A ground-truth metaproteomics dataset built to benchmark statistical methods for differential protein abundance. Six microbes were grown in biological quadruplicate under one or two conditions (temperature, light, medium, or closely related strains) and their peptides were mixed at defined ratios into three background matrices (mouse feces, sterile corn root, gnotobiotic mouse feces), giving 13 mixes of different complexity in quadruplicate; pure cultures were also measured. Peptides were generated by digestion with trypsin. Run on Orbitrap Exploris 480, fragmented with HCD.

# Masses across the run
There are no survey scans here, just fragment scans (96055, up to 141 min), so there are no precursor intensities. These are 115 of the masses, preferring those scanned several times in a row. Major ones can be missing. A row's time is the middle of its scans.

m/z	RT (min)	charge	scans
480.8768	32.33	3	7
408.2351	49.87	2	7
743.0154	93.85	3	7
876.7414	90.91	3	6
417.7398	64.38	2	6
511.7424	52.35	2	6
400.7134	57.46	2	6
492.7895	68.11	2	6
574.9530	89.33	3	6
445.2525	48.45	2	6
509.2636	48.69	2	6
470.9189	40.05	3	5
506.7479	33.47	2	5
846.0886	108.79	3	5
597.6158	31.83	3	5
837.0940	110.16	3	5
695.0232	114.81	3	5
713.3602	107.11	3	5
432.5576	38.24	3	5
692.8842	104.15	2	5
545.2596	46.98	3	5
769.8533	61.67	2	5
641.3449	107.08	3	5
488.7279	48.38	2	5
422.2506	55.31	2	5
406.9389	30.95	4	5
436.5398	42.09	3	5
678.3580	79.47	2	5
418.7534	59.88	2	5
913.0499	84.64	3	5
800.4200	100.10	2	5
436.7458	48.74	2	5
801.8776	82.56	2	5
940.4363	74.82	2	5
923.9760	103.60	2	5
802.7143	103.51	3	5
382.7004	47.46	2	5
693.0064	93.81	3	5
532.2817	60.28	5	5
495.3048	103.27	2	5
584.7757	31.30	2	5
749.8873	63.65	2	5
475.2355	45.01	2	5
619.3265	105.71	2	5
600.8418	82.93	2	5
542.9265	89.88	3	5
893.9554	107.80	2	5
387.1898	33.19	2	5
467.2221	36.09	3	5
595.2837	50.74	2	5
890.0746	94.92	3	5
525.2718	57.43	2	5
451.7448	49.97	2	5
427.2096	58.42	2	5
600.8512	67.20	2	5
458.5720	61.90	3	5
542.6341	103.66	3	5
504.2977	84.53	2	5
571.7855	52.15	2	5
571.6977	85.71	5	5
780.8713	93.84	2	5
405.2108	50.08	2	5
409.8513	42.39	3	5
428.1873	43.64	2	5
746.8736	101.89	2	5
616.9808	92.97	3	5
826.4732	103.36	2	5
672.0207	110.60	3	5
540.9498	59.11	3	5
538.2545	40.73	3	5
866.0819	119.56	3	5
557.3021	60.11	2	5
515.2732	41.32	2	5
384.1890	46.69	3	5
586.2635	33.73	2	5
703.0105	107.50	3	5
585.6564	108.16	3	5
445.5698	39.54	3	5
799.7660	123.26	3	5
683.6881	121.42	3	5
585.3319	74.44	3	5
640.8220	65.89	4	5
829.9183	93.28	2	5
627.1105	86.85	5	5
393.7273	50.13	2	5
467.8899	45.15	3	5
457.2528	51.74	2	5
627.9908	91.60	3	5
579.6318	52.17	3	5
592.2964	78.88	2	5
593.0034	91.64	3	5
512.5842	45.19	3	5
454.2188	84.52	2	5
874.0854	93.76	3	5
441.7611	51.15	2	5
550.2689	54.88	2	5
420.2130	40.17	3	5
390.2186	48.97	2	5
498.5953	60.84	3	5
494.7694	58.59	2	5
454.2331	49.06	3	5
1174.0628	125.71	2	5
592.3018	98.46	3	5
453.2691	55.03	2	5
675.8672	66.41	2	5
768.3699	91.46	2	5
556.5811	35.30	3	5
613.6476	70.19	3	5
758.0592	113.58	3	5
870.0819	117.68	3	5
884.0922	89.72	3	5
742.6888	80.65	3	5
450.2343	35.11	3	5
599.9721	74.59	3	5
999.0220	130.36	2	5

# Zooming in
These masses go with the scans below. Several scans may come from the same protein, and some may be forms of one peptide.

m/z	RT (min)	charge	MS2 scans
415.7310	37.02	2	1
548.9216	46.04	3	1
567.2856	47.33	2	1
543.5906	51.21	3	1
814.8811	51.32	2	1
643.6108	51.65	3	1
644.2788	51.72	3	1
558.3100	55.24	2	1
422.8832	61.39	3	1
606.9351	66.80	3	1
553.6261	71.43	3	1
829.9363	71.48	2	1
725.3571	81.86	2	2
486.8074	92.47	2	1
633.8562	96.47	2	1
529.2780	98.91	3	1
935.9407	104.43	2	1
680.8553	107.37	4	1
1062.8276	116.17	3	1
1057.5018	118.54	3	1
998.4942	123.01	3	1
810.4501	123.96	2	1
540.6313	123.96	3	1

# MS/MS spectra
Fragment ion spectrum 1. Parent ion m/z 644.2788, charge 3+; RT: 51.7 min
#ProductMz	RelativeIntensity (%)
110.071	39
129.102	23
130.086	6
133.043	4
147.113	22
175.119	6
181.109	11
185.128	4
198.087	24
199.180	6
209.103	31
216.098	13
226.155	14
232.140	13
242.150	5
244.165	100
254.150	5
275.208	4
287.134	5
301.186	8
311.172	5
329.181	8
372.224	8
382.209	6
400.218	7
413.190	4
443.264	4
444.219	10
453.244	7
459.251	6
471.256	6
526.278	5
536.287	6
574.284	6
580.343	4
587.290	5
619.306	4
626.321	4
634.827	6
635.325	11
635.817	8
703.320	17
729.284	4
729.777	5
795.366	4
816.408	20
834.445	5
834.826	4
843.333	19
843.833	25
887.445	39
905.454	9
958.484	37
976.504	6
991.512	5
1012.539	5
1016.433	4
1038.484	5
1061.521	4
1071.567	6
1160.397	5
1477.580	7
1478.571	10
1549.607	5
Candidates, best first: {"HAGFIC(cam)AC(cam)C(cam)HQDLDPK picked at isotope +2": "90%"}
Fragment matches:
- H immonium, 110.071
- y1-H2O, 129.102
- y1-NH3, 130.086
- C(cam) immonium, 133.043
- y1, 147.113
- a2, 181.109
- b2, 209.103
- y2-H2O, 226.155
- y2, 244.165
- b4, 413.190
- b5, 526.278
- b12(2+), 729.284
- b14-NH3(2+), 834.826
- b14(2+), 843.333
- b14(2+) iso1, 843.833

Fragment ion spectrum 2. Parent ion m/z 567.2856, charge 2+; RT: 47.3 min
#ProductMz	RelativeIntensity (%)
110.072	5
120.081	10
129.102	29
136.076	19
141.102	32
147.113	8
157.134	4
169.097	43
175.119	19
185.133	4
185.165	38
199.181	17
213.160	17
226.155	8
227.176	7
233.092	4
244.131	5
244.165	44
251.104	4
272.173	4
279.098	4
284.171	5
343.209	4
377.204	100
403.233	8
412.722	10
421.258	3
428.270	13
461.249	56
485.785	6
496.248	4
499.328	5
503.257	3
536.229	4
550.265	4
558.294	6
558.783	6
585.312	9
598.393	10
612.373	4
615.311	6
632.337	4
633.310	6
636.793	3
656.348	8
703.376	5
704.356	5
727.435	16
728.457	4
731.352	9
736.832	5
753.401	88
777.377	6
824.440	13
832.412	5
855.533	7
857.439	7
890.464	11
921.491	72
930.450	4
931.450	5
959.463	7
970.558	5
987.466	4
Candidates, best first: {"VGSIGSGNWTR": "35%", "none of these": "65%"}
Fragment matches:
- a2, 129.102
- y1, 175.119
- b3, 244.131
- b7, 558.294
- parent-NH3(2+), 558.783
- y5-H2O, 615.311
- y5, 633.310
- y7, 777.377
- y8, 890.464
- b10, 959.463

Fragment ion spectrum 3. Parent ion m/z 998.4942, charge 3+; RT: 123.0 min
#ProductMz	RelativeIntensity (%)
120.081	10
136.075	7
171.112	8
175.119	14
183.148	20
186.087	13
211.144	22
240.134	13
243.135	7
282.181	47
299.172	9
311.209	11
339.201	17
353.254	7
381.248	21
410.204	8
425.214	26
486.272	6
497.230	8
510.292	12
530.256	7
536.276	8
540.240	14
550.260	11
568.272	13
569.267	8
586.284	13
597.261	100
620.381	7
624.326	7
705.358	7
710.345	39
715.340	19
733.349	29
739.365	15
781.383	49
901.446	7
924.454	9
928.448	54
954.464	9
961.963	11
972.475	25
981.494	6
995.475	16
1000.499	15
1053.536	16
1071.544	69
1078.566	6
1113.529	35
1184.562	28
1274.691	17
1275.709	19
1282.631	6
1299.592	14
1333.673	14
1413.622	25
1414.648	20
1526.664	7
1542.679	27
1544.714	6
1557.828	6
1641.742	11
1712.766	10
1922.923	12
Candidates, best first: {"EIGQSAFPAAVPIAVENDANAFAIGDSYR": "99%"}
Fragment matches:
- F immonium, 120.081
- Y immonium, 136.075
- int. IG, 171.112
- y1, 175.119
- int. PI-CO, 183.148
- int. GQ, 186.087
- int. PI, 211.144
- int. PAA, 240.134
- b2, 243.135
- int. PIA, 282.181
- int. IGQ, 299.172
- int. PAAV, 339.201
- int. AVPI, 381.248
- b4-H2O, 410.204
- y3, 425.214
- b5-H2O, 497.230
- int. PIAVE, 510.292
- y4, 540.240
- b6-H2O, 568.272
- b6, 586.284
- y5, 597.261
- a7, 705.358
- y6, 710.345
- b7-H2O, 715.340
- b7, 733.349
- y7, 781.383
- b9, 901.446
- y8, 928.448
- b10-H2O, 954.464
- y18(2+), 961.963
- b10, 972.475
- b11-H2O, 1053.536
- b11, 1071.544
- y10, 1113.529
- y11, 1184.562
- y12, 1299.592
- y14, 1542.679
- y15, 1641.742
- y18, 1922.923

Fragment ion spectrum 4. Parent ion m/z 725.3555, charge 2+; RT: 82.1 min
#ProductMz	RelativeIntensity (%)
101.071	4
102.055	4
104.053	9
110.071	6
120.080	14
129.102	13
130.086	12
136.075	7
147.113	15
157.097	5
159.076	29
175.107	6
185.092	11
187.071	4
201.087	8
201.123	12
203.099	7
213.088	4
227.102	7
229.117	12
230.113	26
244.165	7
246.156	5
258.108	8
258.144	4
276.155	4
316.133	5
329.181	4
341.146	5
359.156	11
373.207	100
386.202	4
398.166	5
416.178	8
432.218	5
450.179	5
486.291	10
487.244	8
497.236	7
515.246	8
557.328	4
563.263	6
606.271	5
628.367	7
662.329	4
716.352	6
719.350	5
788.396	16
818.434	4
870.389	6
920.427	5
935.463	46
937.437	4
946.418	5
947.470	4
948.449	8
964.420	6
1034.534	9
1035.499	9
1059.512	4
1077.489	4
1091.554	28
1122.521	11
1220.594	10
Candidates, best first: {"TGAEGVFC(cam)AAIPEK": "99%"}
Fragment matches:
- E immonium, 102.055
- F immonium, 120.080
- y1-H2O, 129.102
- y1-NH3, 130.086
- y1, 147.113
- int. GV, 157.097
- b2, 159.076
- int. EG, 187.071
- int. AE, 201.087
- int. PE, 227.102
- b3, 230.113
- int. GAE, 258.108
- y2-H2O, 258.144
- y2, 276.155
- b4-H2O, 341.146
- b4, 359.156
- y3, 373.207
- b5-H2O, 398.166
- b5, 416.178
- int. FC(cam)AA, 450.179
- y4, 486.291
- b6-H2O, 497.236
- b6, 515.246
- y5, 557.328
- y6, 628.367
- parent-H2O(2+), 716.352
- y7, 788.396
- y8, 935.463
- b10, 964.420
- y9, 1034.534
- y10, 1091.554
- y11, 1220.594

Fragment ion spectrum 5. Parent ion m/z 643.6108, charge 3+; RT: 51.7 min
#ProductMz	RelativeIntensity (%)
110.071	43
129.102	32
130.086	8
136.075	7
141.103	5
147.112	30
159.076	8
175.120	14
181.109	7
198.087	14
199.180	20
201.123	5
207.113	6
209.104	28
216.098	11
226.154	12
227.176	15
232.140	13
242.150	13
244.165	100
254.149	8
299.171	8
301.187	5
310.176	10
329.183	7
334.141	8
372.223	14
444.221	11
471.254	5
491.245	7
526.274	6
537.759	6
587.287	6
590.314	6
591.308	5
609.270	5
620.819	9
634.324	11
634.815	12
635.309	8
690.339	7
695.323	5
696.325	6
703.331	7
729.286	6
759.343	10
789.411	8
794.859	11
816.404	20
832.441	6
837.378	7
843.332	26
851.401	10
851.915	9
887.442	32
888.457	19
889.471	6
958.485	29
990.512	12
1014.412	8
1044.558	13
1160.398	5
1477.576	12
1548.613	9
Candidates, best first: {"HAGFIC(cam)AC(cam)C(cam)HQDLDPK": "90%"}
Fragment matches:
- H immonium, 110.071
- y1-H2O, 129.102
- y1-NH3, 130.086
- y1, 147.112
- a2, 181.109
- b2, 209.104
- y2-H2O, 226.154
- y2, 244.165
- b5, 526.274
- b12(2+), 729.286
- b14(2+), 843.332

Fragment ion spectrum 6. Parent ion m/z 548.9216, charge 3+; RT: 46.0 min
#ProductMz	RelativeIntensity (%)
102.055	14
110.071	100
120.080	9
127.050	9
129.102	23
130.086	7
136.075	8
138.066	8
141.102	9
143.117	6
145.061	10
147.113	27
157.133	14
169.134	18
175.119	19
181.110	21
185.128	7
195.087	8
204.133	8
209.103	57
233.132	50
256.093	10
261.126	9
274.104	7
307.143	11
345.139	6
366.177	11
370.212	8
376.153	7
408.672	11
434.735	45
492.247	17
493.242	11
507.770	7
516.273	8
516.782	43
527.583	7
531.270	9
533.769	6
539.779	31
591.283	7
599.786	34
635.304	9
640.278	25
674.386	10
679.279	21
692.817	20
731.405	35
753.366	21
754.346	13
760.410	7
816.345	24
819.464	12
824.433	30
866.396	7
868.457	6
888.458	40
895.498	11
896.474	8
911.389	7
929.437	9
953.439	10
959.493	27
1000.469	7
Candidates, best first: {"M(ox)LDAPTALHNNC(cam)SGK": "99%"}
Fragment matches:
- H immonium, 110.071
- y1-H2O, 129.102
- y1-NH3, 130.086
- y1, 147.113
- y2, 204.133
- a2, 233.132
- b2, 261.126
- b3, 376.153
- y7(2+), 408.672
- y11-NH3(2+), 591.283
- y11(2+), 599.786
- y12(2+), 635.304
- y6, 679.279
- y13(2+), 692.817
- y7, 816.345
- y8, 929.437
- y9, 1000.469
Probable co-eluting peptide: GSEALM(ox)SVC(cam)K/2 at m/z 549.25, with b2 145.061, b3 274.104, y2 307.143, b4 345.139, y4 493.242, y5 640.278, y6 753.366, y8 953.439

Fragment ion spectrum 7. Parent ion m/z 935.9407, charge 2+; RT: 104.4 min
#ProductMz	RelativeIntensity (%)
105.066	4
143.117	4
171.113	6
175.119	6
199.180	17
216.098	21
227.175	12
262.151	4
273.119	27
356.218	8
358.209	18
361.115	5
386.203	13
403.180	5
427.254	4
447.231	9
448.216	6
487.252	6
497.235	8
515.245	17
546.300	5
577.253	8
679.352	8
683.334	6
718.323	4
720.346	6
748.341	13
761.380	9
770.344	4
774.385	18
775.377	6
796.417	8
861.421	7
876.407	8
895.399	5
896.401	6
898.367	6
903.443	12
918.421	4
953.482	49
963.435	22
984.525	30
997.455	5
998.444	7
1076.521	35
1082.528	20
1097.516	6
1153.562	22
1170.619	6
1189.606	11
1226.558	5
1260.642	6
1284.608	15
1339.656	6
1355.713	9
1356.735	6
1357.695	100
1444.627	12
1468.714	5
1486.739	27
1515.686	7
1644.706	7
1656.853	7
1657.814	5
Candidates, best first: {"LIEAC(cam)MAEPFYVAGSGR": "99%"}
Fragment matches:
- y1, 175.119
- a2, 199.180
- int. AGS, 216.098
- b2, 227.175
- int. AGSG, 273.119
- b3, 356.218
- int. EAC(cam), 361.115
- b4, 427.254
- y5, 447.231
- y6, 546.300
- b6, 718.323
- y9, 953.482
- b9-H2O, 997.455
- y10, 1082.528
- y11, 1153.562
- y12, 1284.608
- y13, 1444.627
- y14, 1515.686
- y15, 1644.706
Probable co-eluting peptide: ISTDVGQSVPIPWTASGR/2 at m/z 935.99, with y7 774.385, y9 984.525, y11 1170.619, y13 1355.713

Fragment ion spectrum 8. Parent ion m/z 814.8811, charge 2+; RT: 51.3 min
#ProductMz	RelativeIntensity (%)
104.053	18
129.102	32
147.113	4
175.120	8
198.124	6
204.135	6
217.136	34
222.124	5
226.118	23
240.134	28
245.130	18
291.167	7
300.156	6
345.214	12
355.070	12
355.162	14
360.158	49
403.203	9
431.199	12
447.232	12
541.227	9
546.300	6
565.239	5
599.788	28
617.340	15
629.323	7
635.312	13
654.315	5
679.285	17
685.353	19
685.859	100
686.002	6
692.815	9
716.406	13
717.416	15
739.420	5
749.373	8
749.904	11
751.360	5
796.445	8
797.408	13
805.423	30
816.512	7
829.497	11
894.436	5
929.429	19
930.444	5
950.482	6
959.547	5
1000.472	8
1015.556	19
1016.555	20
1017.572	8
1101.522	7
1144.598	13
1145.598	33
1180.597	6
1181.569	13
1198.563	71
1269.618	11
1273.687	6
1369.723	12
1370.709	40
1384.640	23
Relative to scan 6, the neutral mass is about 16.00 Da lighter. The peaks in common include that scan's y1, y2, y6, y8, y9, y11(2+), y12(2+) and y13(2+). Moved by the same mass: that scan's b2 to 245.130, b3 to 360.158.
Candidates, best first: {"MLDAPTALHNNC(cam)SGK": "99%"}
Fragment matches:
- M immonium, 104.053
- y1-H2O, 129.102
- y1, 147.113
- y2, 204.135
- a2, 217.136
- b2, 245.130
- y3, 291.167
- int. LDA, 300.156
- b3, 360.158
- a4, 403.203
- b4, 431.199
- y5, 565.239
- y11(2+), 599.788
- y12(2+), 635.312
- y6, 679.285
- y13(2+), 692.815
- y14(2+), 749.373
- y8, 929.429
- b9, 950.482
- y9, 1000.472
- y10, 1101.522
- y11, 1198.563
- y12, 1269.618
- y13, 1384.640
Probable co-eluting peptide: EKPQEGEIVAVGSGAR/2 at m/z 813.93, with y1 175.120, y5 447.232, y6 546.300, y7 617.340, y8 716.406, y9 829.497, y11 1015.556, y12 1144.598

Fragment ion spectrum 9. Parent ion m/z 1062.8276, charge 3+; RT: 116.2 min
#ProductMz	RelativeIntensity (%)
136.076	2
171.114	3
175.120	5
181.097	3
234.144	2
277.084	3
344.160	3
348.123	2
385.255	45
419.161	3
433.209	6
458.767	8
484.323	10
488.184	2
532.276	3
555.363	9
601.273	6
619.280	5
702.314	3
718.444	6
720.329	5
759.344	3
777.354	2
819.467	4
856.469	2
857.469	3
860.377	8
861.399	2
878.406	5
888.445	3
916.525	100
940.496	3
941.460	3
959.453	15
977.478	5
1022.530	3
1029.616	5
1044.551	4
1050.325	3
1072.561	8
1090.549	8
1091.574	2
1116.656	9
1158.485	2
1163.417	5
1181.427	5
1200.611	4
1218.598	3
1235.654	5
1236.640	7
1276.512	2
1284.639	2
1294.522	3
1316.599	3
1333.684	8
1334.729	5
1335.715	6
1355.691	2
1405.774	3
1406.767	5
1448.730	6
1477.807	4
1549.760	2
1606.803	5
Candidates, best first: {"AAM(ox)ESLTGTVIGADSC(cam)GTDGC(cam)SIPTYAVPLR": "99%"}
Fragment matches:
- Y immonium, 136.076
- int. IG, 171.114
- y1, 175.120
- int. M(ox)E, 277.084
- int. AM(ox)E, 348.123
- y3, 385.255
- b4, 419.161
- int. PTYA, 433.209
- y8(2+), 458.767
- y4, 484.323
- b5-H2O, 488.184
- int. PTYAV, 532.276
- y5, 555.363
- b6-H2O, 601.273
- b6, 619.280
- b7-H2O, 702.314
- b7, 720.329
- b8-H2O, 759.344
- b8, 777.354
- y7, 819.467
- b9-H2O, 860.377
- b9, 878.406
- y8, 916.525
- b10-H2O, 959.453
- b10, 977.478
- y9, 1029.616
- b11, 1090.549
- y10, 1116.656
- b13-H2O, 1200.611
- b13, 1218.598
- y12, 1333.684
- y13, 1448.730
- y14, 1549.760
- y15, 1606.803

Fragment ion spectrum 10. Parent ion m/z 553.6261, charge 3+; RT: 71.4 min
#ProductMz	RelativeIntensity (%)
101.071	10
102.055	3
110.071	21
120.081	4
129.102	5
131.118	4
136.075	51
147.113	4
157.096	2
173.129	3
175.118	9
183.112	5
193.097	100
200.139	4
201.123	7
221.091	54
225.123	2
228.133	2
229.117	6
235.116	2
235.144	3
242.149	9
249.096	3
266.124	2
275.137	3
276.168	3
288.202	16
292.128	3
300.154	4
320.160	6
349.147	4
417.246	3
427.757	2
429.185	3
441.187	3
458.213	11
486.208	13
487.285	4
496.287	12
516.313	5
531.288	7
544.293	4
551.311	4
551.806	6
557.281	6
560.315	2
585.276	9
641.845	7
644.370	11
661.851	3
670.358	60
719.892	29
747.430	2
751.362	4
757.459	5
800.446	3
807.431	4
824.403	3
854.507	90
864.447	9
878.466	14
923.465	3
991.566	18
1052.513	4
Candidates, best first: {"GYVGYQHPLQVEIR": "99%"}
Fragment matches:
- Q immonium, 101.071
- E immonium, 102.055
- H immonium, 110.071
- int. VG-CO, 129.102
- Y immonium, 136.075
- int. VG, 157.096
- y1, 175.118
- a2, 193.097
- int. QV-CO, 200.139
- int. VE-CO, 201.123
- b2, 221.091
- int. QV, 228.133
- int. VE, 229.117
- int. HP, 235.116
- int. LQ, 242.149
- int. QH, 266.124
- y2, 288.202
- int. YQ, 292.128
- b3, 320.160
- int. GYQ, 349.147
- y3, 417.246
- y7(2+), 427.757
- int. YQH, 429.185
- int. GYQH, 486.208
- y8-H2O(2+), 487.285
- y8(2+), 496.287
- y4, 516.313
- y9-H2O(2+), 551.311
- y9-NH3(2+), 551.806
- y9(2+), 560.315
- y10(2+), 641.845
- y5, 644.370
- y11(2+), 670.358
- y12(2+), 719.892
- y6, 757.459
- y7, 854.507
- y8, 991.566

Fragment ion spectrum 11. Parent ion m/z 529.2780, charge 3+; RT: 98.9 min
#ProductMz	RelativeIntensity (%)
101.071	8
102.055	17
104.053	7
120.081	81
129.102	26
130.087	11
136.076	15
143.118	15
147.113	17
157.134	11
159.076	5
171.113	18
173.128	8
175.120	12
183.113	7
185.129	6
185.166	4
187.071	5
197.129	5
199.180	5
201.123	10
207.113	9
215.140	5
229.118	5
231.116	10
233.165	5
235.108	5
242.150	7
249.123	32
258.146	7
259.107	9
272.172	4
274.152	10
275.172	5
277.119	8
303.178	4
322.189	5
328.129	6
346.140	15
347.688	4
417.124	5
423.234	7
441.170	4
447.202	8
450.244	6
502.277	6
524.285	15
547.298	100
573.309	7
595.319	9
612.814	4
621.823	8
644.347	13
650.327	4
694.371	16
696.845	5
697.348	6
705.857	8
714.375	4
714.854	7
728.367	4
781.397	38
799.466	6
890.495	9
Candidates, best first: unassigned

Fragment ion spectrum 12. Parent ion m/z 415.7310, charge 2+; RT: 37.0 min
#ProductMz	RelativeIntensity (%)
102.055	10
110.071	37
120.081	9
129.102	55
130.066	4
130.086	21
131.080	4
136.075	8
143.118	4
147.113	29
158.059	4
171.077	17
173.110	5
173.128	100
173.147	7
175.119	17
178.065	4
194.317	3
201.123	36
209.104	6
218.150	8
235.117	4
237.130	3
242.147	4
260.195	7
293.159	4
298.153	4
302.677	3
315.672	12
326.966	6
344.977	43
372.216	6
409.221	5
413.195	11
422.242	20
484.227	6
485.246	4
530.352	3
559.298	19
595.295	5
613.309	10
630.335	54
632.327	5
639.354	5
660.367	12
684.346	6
Candidates, best first: {"SLAHGFAK": "99%"}
Fragment matches:
- H immonium, 110.071
- F immonium, 120.081
- y1-H2O, 129.102
- y1-NH3, 130.086
- y1, 147.113
- a2, 173.128
- b2, 201.123
- int. AH, 209.104
- y2, 218.150
- b6-H2O(2+), 298.153
- y6(2+), 315.672
- y7(2+), 372.216
- b4, 409.221
- int. AHGF, 413.195
- y4, 422.242
- y5, 559.298
- b6-H2O, 595.295
- b6, 613.309
- y6, 630.335
- b7, 684.346

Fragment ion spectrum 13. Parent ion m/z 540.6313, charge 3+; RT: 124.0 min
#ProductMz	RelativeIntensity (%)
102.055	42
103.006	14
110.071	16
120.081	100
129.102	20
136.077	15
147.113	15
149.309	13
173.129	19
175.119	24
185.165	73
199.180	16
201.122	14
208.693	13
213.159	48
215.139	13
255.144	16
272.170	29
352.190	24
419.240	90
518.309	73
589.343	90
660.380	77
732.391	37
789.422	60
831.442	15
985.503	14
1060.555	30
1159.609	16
Candidates, best first: {"LVFSLGDVEAAVFPR": "90%", "LVFSLGDIDAAVFPR": "10%"}
More than one peptide fits the precursor and some of the fragments.
Fragment matches for the leading candidate:
- E immonium, 102.055
- F immonium, 120.081
- int. SL-CO, 173.129
- y1, 175.119
- a2, 185.165
- int. SL, 201.122
- b2, 213.159
- y2-NH3, 255.144
- y2, 272.170
- y3, 419.240
- y4, 518.309
- y5, 589.343
- y6, 660.380
- b7, 732.391
- y7, 789.422
- y9-H2O, 985.503

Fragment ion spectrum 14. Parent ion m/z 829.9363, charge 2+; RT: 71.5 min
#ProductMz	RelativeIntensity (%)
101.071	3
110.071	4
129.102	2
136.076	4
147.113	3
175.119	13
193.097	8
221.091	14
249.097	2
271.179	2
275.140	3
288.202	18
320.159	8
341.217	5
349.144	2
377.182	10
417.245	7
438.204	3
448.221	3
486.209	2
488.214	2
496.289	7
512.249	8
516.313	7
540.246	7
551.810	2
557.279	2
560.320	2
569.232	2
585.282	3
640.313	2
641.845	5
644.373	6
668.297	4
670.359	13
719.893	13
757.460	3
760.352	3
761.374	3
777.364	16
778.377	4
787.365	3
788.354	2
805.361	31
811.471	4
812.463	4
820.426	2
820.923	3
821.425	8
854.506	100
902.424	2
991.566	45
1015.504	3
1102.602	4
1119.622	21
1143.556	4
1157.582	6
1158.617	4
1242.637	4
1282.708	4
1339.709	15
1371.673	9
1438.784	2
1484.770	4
The same neutral mass as scan 10, at another charge and at about the same time. Shared peaks include that scan's y6, y7, y8, y8(2+), y9(2+), y10(2+), y11(2+) and y12(2+).
Candidates, best first: {"GYVGYQHPLQVEIR": "99%"}
Fragment matches:
- Q immonium, 101.071
- H immonium, 110.071
- Y immonium, 136.076
- y1, 175.119
- a2, 193.097
- b2, 221.091
- y2-NH3, 271.179
- y2, 288.202
- b3, 320.159
- int. LQV, 341.217
- b4, 377.182
- y3, 417.245
- int. VGYQ, 448.221
- int. GYQH, 486.209
- y8(2+), 496.289
- a5, 512.249
- y4, 516.313
- b5, 540.246
- y9-NH3(2+), 551.810
- y9(2+), 560.320
- y10(2+), 641.845
- y5, 644.373
- b6, 668.297
- y11(2+), 670.359
- y12(2+), 719.893
- y6, 757.460
- a7, 777.364
- b7-H2O, 787.365
- b7, 805.361
- parent-H2O(2+), 820.923
- parent-NH3(2+), 821.425
- y7, 854.506
- b8, 902.424
- y8, 991.566
- b9, 1015.504
- y9-NH3, 1102.602
- y9, 1119.622
- b10, 1143.556
- b11, 1242.637
- y10, 1282.708
- y11, 1339.709
- b12, 1371.673
- y12, 1438.784
- b13, 1484.770

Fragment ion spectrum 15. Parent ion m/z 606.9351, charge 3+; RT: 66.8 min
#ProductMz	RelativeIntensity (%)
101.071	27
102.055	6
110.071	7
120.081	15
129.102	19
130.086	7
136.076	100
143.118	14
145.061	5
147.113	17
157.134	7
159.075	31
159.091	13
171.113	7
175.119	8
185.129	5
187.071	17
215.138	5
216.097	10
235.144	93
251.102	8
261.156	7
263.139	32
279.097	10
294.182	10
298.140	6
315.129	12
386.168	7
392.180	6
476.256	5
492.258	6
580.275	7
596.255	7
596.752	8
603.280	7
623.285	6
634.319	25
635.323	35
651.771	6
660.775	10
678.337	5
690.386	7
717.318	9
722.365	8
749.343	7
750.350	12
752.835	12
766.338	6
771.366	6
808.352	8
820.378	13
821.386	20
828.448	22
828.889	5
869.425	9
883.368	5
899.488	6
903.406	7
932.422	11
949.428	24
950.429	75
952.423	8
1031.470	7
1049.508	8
Candidates, best first: {"DAQALEC(cam)GAHWSMSQK": "98%"}
Fragment matches:
- Q immonium, 101.071
- E immonium, 102.055
- H immonium, 110.071
- y1-H2O, 129.102
- y1-NH3, 130.086
- y1, 147.113
- a2, 159.075
- W immonium, 159.091
- b2, 187.071
- b3, 315.129
- b4, 386.168
- y5, 580.275
- y10(2+), 596.255
- y10(2+) iso1, 596.752
- y11-H2O(2+), 651.771
- y11(2+), 660.775
- y12(2+), 717.318
- y13(2+), 752.835
- y14-NH3(2+), 808.352
- y7, 903.406
- y9, 1031.470

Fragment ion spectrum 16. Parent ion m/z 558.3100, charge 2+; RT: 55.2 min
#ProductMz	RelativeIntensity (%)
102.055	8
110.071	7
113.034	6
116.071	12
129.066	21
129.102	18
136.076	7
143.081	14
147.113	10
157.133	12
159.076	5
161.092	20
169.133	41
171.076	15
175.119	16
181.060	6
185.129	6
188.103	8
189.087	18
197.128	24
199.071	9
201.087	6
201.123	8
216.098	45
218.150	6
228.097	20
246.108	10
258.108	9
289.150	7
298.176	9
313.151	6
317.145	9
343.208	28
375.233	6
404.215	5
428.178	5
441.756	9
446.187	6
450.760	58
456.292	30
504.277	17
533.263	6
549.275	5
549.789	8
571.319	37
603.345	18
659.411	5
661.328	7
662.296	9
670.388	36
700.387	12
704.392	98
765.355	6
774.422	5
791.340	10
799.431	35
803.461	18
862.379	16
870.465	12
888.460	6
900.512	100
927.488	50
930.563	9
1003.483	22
Candidates, best first: {"TNPVTVEVTR": "90%"}
Fragment matches:
- E immonium, 102.055
- y1, 175.119
- a2, 188.103
- b2-NH3, 199.071
- b2, 216.098
- int. PVT, 298.176
- b3, 313.151
- y3, 375.233
- y8-H2O(2+), 441.756
- y8(2+), 450.760
- y4, 504.277
- parent-NH3(2+), 549.789
- y5, 603.345
- y6, 704.392
- y7, 803.461
- y8, 900.512
Probable co-eluting peptide: VTKEELLAEEEGEAK/3 at m/z 558.95, with y1 147.113, b2 201.123, y2 218.150, y4 404.215, y6 662.296, b6 700.387, y7 791.340, y8 862.379

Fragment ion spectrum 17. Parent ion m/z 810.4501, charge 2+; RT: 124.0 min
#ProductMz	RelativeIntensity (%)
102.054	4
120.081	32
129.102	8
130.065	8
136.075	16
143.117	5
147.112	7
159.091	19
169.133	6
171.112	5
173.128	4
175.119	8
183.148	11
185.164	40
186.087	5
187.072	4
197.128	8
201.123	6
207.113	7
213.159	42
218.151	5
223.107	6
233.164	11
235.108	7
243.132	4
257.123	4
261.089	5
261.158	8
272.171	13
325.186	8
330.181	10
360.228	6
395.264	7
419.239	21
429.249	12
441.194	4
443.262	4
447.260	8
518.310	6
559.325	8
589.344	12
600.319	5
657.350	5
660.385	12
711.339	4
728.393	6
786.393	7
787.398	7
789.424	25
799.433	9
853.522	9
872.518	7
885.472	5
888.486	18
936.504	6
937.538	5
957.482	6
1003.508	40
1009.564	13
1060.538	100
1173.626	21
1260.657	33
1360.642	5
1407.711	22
The same neutral mass as scan 13, in a different charge state and at about the same time. Shared peaks include scan 13's b2, y1, y2, y3, y4, y5, y6 and y7.
Candidates, best first: {"LVFSLGDVEAAVFPR": "80%", "LVFSLGDIDAAVFPR": "10%"}
More than one peptide fits the precursor and some of the fragments.
Fragment matches for the leading candidate:
- E immonium, 102.054
- F immonium, 120.081
- int. LG-CO, 143.117
- int. LG, 171.112
- int. SL-CO, 173.128
- y1, 175.119
- a2, 185.164
- int. SL, 201.123
- int. FS-CO, 207.113
- b2, 213.159
- int. FS, 235.108
- y2, 272.171
- b3, 360.228
- y3, 419.239
- b4-H2O, 429.249
- b4, 447.260
- y4, 518.310
- y5, 589.344
- y6, 660.385
- y7, 789.424
- y8, 888.486
- y9, 1003.508
- y10, 1060.538
- y11, 1173.626
- y12, 1260.657
- y13, 1407.711

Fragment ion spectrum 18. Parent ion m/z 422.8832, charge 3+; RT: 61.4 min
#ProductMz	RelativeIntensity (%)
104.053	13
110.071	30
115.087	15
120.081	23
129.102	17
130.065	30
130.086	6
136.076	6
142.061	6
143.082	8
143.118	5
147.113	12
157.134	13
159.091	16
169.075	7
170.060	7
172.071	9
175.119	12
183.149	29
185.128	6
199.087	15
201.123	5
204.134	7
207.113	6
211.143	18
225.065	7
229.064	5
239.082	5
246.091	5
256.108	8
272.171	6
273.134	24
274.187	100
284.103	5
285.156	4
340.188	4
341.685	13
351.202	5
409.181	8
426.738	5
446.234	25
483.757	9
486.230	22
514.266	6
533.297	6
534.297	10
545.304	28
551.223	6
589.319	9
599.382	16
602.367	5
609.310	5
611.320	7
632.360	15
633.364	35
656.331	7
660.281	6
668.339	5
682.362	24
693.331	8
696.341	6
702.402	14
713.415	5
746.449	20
Candidates, best first: {"NWNGIHVGDVR": "99%"}
Fragment matches:
- H immonium, 110.071
- W immonium, 159.091
- y1, 175.119
- a2, 273.134
- y2, 274.187
- b2-NH3, 284.103
- int. NGI, 285.156
- y6(2+), 341.685
- int. HVGD, 409.181
- y8(2+), 426.738
- y4, 446.234
- y9(2+), 483.757
- y5, 545.304
- y6, 682.362
Probable co-eluting peptide: VRDDIGPYFGK/3 at m/z 422.89, with y1 147.113, y2 204.134, y3 351.202, b4 486.230, y4 514.266, y5 611.320, b6 656.331, y6 668.339

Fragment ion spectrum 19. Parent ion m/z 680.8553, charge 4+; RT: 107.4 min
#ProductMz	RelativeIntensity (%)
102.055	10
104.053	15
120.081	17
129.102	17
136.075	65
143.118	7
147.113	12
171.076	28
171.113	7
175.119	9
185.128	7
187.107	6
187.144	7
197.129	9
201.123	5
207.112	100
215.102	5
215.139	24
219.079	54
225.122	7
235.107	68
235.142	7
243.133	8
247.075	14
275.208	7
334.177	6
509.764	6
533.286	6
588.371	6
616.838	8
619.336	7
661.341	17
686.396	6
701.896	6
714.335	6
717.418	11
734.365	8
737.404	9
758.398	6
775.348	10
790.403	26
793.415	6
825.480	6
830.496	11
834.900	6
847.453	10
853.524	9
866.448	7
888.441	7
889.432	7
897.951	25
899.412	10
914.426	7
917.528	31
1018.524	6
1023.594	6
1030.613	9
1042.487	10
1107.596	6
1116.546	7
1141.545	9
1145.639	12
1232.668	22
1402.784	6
Candidates, best first: {"AYVDNGNKLAAEAGLSDLSLEDVVKK picked at isotope +1": "90%"}
Fragment matches:
- E immonium, 102.055
- y1-H2O, 129.102
- Y immonium, 136.075
- int. GL-CO, 143.118
- y1, 147.113
- int. GL, 171.113
- int. LA, 185.128
- int. VD-CO, 187.107
- int. LS, 201.123
- a2, 207.112
- int. VD, 215.102
- int. LE-CO, 215.139
- int. LE-H2O, 225.122
- b2, 235.107
- int. LE, 243.133
- y2, 275.208
- b3, 334.177
- y5, 588.371
- y11(2+), 616.838
- y13(2+), 701.896
- y6, 717.418
- y14(2+), 737.404
- y15-NH3(2+), 793.415
- y7, 830.496
- y8, 917.528
- y9, 1030.613
- y10, 1145.639
- y11, 1232.668
- y13, 1402.784
Probable co-eluting peptide: DM(ox)GGTPDLMFIIDTNKEK/3 at m/z 680.99, with y5 619.336, y6 734.365, y7 847.453, y9 1107.596

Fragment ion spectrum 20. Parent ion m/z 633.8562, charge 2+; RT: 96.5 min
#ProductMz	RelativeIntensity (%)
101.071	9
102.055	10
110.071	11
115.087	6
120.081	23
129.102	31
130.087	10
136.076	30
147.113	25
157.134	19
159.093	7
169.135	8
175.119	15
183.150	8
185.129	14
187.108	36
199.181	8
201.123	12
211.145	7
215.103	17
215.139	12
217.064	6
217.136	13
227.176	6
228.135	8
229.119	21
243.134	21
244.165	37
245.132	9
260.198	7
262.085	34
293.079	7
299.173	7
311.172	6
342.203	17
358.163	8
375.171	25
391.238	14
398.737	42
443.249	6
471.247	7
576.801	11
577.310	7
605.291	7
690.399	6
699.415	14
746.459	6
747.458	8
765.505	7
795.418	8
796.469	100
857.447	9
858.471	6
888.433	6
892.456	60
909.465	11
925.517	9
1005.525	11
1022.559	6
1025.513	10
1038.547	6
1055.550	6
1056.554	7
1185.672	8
Candidates, best first: {"LDLEPPVQLSR": "99%"}
Fragment matches:
- Q immonium, 101.071
- E immonium, 102.055
- y1, 175.119
- a2, 201.123
- b2, 229.119
- b3, 342.203
- int. DLE, 358.163
- y7(2+), 398.737
- a4, 443.249
- b4, 471.247
- y10(2+), 577.310
- y6, 699.415
- y7, 796.469
- y8, 925.517

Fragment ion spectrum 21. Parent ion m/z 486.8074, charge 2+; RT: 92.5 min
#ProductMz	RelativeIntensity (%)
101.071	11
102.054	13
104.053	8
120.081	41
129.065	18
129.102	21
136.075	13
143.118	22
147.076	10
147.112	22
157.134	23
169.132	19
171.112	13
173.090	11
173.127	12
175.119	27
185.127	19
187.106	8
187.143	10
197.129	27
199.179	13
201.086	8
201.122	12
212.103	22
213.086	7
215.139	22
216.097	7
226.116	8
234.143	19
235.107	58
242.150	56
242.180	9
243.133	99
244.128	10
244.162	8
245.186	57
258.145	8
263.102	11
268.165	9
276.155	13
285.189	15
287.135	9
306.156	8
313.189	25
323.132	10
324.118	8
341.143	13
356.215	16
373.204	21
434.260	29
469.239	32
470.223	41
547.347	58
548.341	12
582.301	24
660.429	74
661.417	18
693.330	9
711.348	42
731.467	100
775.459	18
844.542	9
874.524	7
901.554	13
Candidates, best first: {"AGLAILSLSK": "99%"}
Fragment matches:
- a2, 101.071
- b2, 129.065
- y1-H2O, 129.102
- y1, 147.112
- y2, 234.143
- b3, 242.150
- a4, 285.189
- b4, 313.189
- y4, 434.260
- y5, 547.347
- y6, 660.429
- y7, 731.467
- y8, 844.542

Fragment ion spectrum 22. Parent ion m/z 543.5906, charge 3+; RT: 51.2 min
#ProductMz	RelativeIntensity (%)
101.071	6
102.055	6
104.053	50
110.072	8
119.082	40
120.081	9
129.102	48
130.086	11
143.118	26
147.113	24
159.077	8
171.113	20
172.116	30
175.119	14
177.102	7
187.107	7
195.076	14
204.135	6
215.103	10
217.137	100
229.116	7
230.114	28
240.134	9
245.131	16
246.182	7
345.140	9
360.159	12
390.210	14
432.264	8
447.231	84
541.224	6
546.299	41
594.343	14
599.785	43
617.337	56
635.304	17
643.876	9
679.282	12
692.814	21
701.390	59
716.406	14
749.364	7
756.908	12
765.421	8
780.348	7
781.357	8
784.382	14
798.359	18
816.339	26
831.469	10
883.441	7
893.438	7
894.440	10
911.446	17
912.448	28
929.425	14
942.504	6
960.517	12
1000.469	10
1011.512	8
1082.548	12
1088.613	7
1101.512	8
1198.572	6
Same neutral mass as scan 8, at another charge and at about the same time. Shared peaks include scan 8's y8, y9, y10, y11, y11(2+), y12(2+), y13(2+) and y14(2+).
Candidates, best first: {"MLDAPTALHNNC(cam)SGK": "99%"}
Fragment matches:
- M immonium, 104.053
- H immonium, 110.072
- y1-H2O, 129.102
- y1-NH3, 130.086
- y1, 147.113
- y2-NH3, 187.107
- y2, 204.135
- a2, 217.137
- b2, 245.131
- b3, 360.159
- y11(2+), 599.785
- y12(2+), 635.304
- y6, 679.282
- y13(2+), 692.814
- y14(2+), 749.364
- y7, 816.339
- y8, 929.425
- y9, 1000.469
- y10, 1101.512
- y11, 1198.572
Probable co-eluting peptide: EKPQEGEIVAVGSGAR/3 at m/z 542.95, with y1 175.119, y4 390.210, y5 447.231, y6 546.299, y7 617.337, y8 716.406, b7 798.359, b8 911.446

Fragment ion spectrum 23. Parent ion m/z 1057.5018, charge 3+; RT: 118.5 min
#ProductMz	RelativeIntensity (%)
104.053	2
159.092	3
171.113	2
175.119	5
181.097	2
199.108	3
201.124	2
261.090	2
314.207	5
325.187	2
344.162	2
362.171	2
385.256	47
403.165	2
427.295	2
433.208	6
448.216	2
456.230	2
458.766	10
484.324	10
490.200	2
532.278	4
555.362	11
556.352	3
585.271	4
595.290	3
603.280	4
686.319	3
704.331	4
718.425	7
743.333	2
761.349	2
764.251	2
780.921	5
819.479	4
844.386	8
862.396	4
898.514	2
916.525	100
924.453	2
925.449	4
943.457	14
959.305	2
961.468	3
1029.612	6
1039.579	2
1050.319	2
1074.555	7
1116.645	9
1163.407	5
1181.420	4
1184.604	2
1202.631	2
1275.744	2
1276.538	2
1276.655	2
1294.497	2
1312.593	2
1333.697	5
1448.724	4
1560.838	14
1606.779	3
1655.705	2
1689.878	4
Against scan 9, the neutral mass is about 15.98 Da lighter. Recurring here: that scan's y7, y8, y8(2+), y9, y10, y12, y13 and y15. Shifted by that mass: scan 9's b11 to 1074.555.
Candidates, best first: {"AAMESLTGTVIGADSC(cam)GTDGC(cam)SIPTYAVPLR": "99%"}
Fragment matches:
- M immonium, 104.053
- int. IG, 171.113
- y1, 175.119
- int. PT-H2O, 181.097
- int. PT, 199.108
- int. SL, 201.124
- int. ME, 261.090
- int. TVI, 314.207
- int. PTY-H2O, 344.162
- int. PTY, 362.171
- y3, 385.256
- b4, 403.165
- int. PTYA, 433.208
- y8(2+), 458.766
- y4, 484.324
- b5, 490.200
- int. PTYAV, 532.278
- y5, 555.362
- b6-H2O, 585.271
- b6, 603.280
- b7-H2O, 686.319
- b7, 704.331
- y6, 718.425
- b8-H2O, 743.333
- b8, 761.349
- y7, 819.479
- b9-H2O, 844.386
- b9, 862.396
- y8-H2O, 898.514
- y8, 916.525
- b10-H2O, 943.457
- b10, 961.468
- y9, 1029.612
- b11, 1074.555
- y10, 1116.645
- b13-H2O, 1184.604
- y12, 1333.697
- y13, 1448.724
- y15, 1606.779

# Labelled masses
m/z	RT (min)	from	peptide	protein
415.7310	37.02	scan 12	SLAHGFAK	ansA
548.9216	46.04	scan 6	M(ox)LDAPTALHNNC(cam)SGK	ansA
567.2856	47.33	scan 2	VGSIGSGNWTR (only a guess)	-
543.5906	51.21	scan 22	MLDAPTALHNNC(cam)SGK	ansA
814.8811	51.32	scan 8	MLDAPTALHNNC(cam)SGK	ansA
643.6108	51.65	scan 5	HAGFIC(cam)AC(cam)C(cam)HQDLDPK	ansA
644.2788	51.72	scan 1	HAGFIC(cam)AC(cam)C(cam)HQDLDPK picked at isotope +2	ansA
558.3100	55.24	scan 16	TNPVTVEVTR	ansA
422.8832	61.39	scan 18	NWNGIHVGDVR	ansA
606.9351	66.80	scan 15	DAQALEC(cam)GAHWSMSQK	ansA
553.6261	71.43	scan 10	GYVGYQHPLQVEIR	ansA
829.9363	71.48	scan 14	GYVGYQHPLQVEIR	ansA
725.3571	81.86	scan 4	TGAEGVFC(cam)AAIPEK	ansA
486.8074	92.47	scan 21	AGLAILSLSK	Transcriptional regulator (Q1M7P1)
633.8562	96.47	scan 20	LDLEPPVQLSR	Transcriptional regulator (Q1M7P1)
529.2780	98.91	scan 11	unknown	-
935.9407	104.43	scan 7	LIEAC(cam)MAEPFYVAGSGR	ansA
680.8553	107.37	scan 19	AYVDNGNKLAAEAGLSDLSLEDVVKK picked at isotope +1	sodA
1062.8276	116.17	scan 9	AAM(ox)ESLTGTVIGADSC(cam)GTDGC(cam)SIPTYAVPLR	ansA
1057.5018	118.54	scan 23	AAMESLTGTVIGADSC(cam)GTDGC(cam)SIPTYAVPLR	ansA
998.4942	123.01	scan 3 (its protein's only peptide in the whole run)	EIGQSAFPAAVPIAVENDANAFAIGDSYR	ROK family transcriptional regulator (Q1MLL8) (rests on one peptide)
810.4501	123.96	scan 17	LVFSLGDVEAAVFPR (uncertain)	ansA, if the peptide is right
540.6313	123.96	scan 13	LVFSLGDVEAAVFPR	ansA

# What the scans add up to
- Scans 1, 4, 5, 6, 7, 8, 9, 10, 12, 13, 14, 15, 16, 18, 22 and 23: 11 peptides of L-asparaginase II (ansA, Q1MJT4, Rhizobium johnstonii). These scans cover residues 2-11, 32-46, 100-115, 123-206, 224-240, 257-270 and 318-328 of its 335 residues. Scan 17 may belong here too.
- Scans 20 and 21: 2 peptides of Transcriptional regulator (pRL100262, Q1M7P1, Rhizobium johnstonii). These scans cover residues 133-143 and 301-310 of its 338 residues.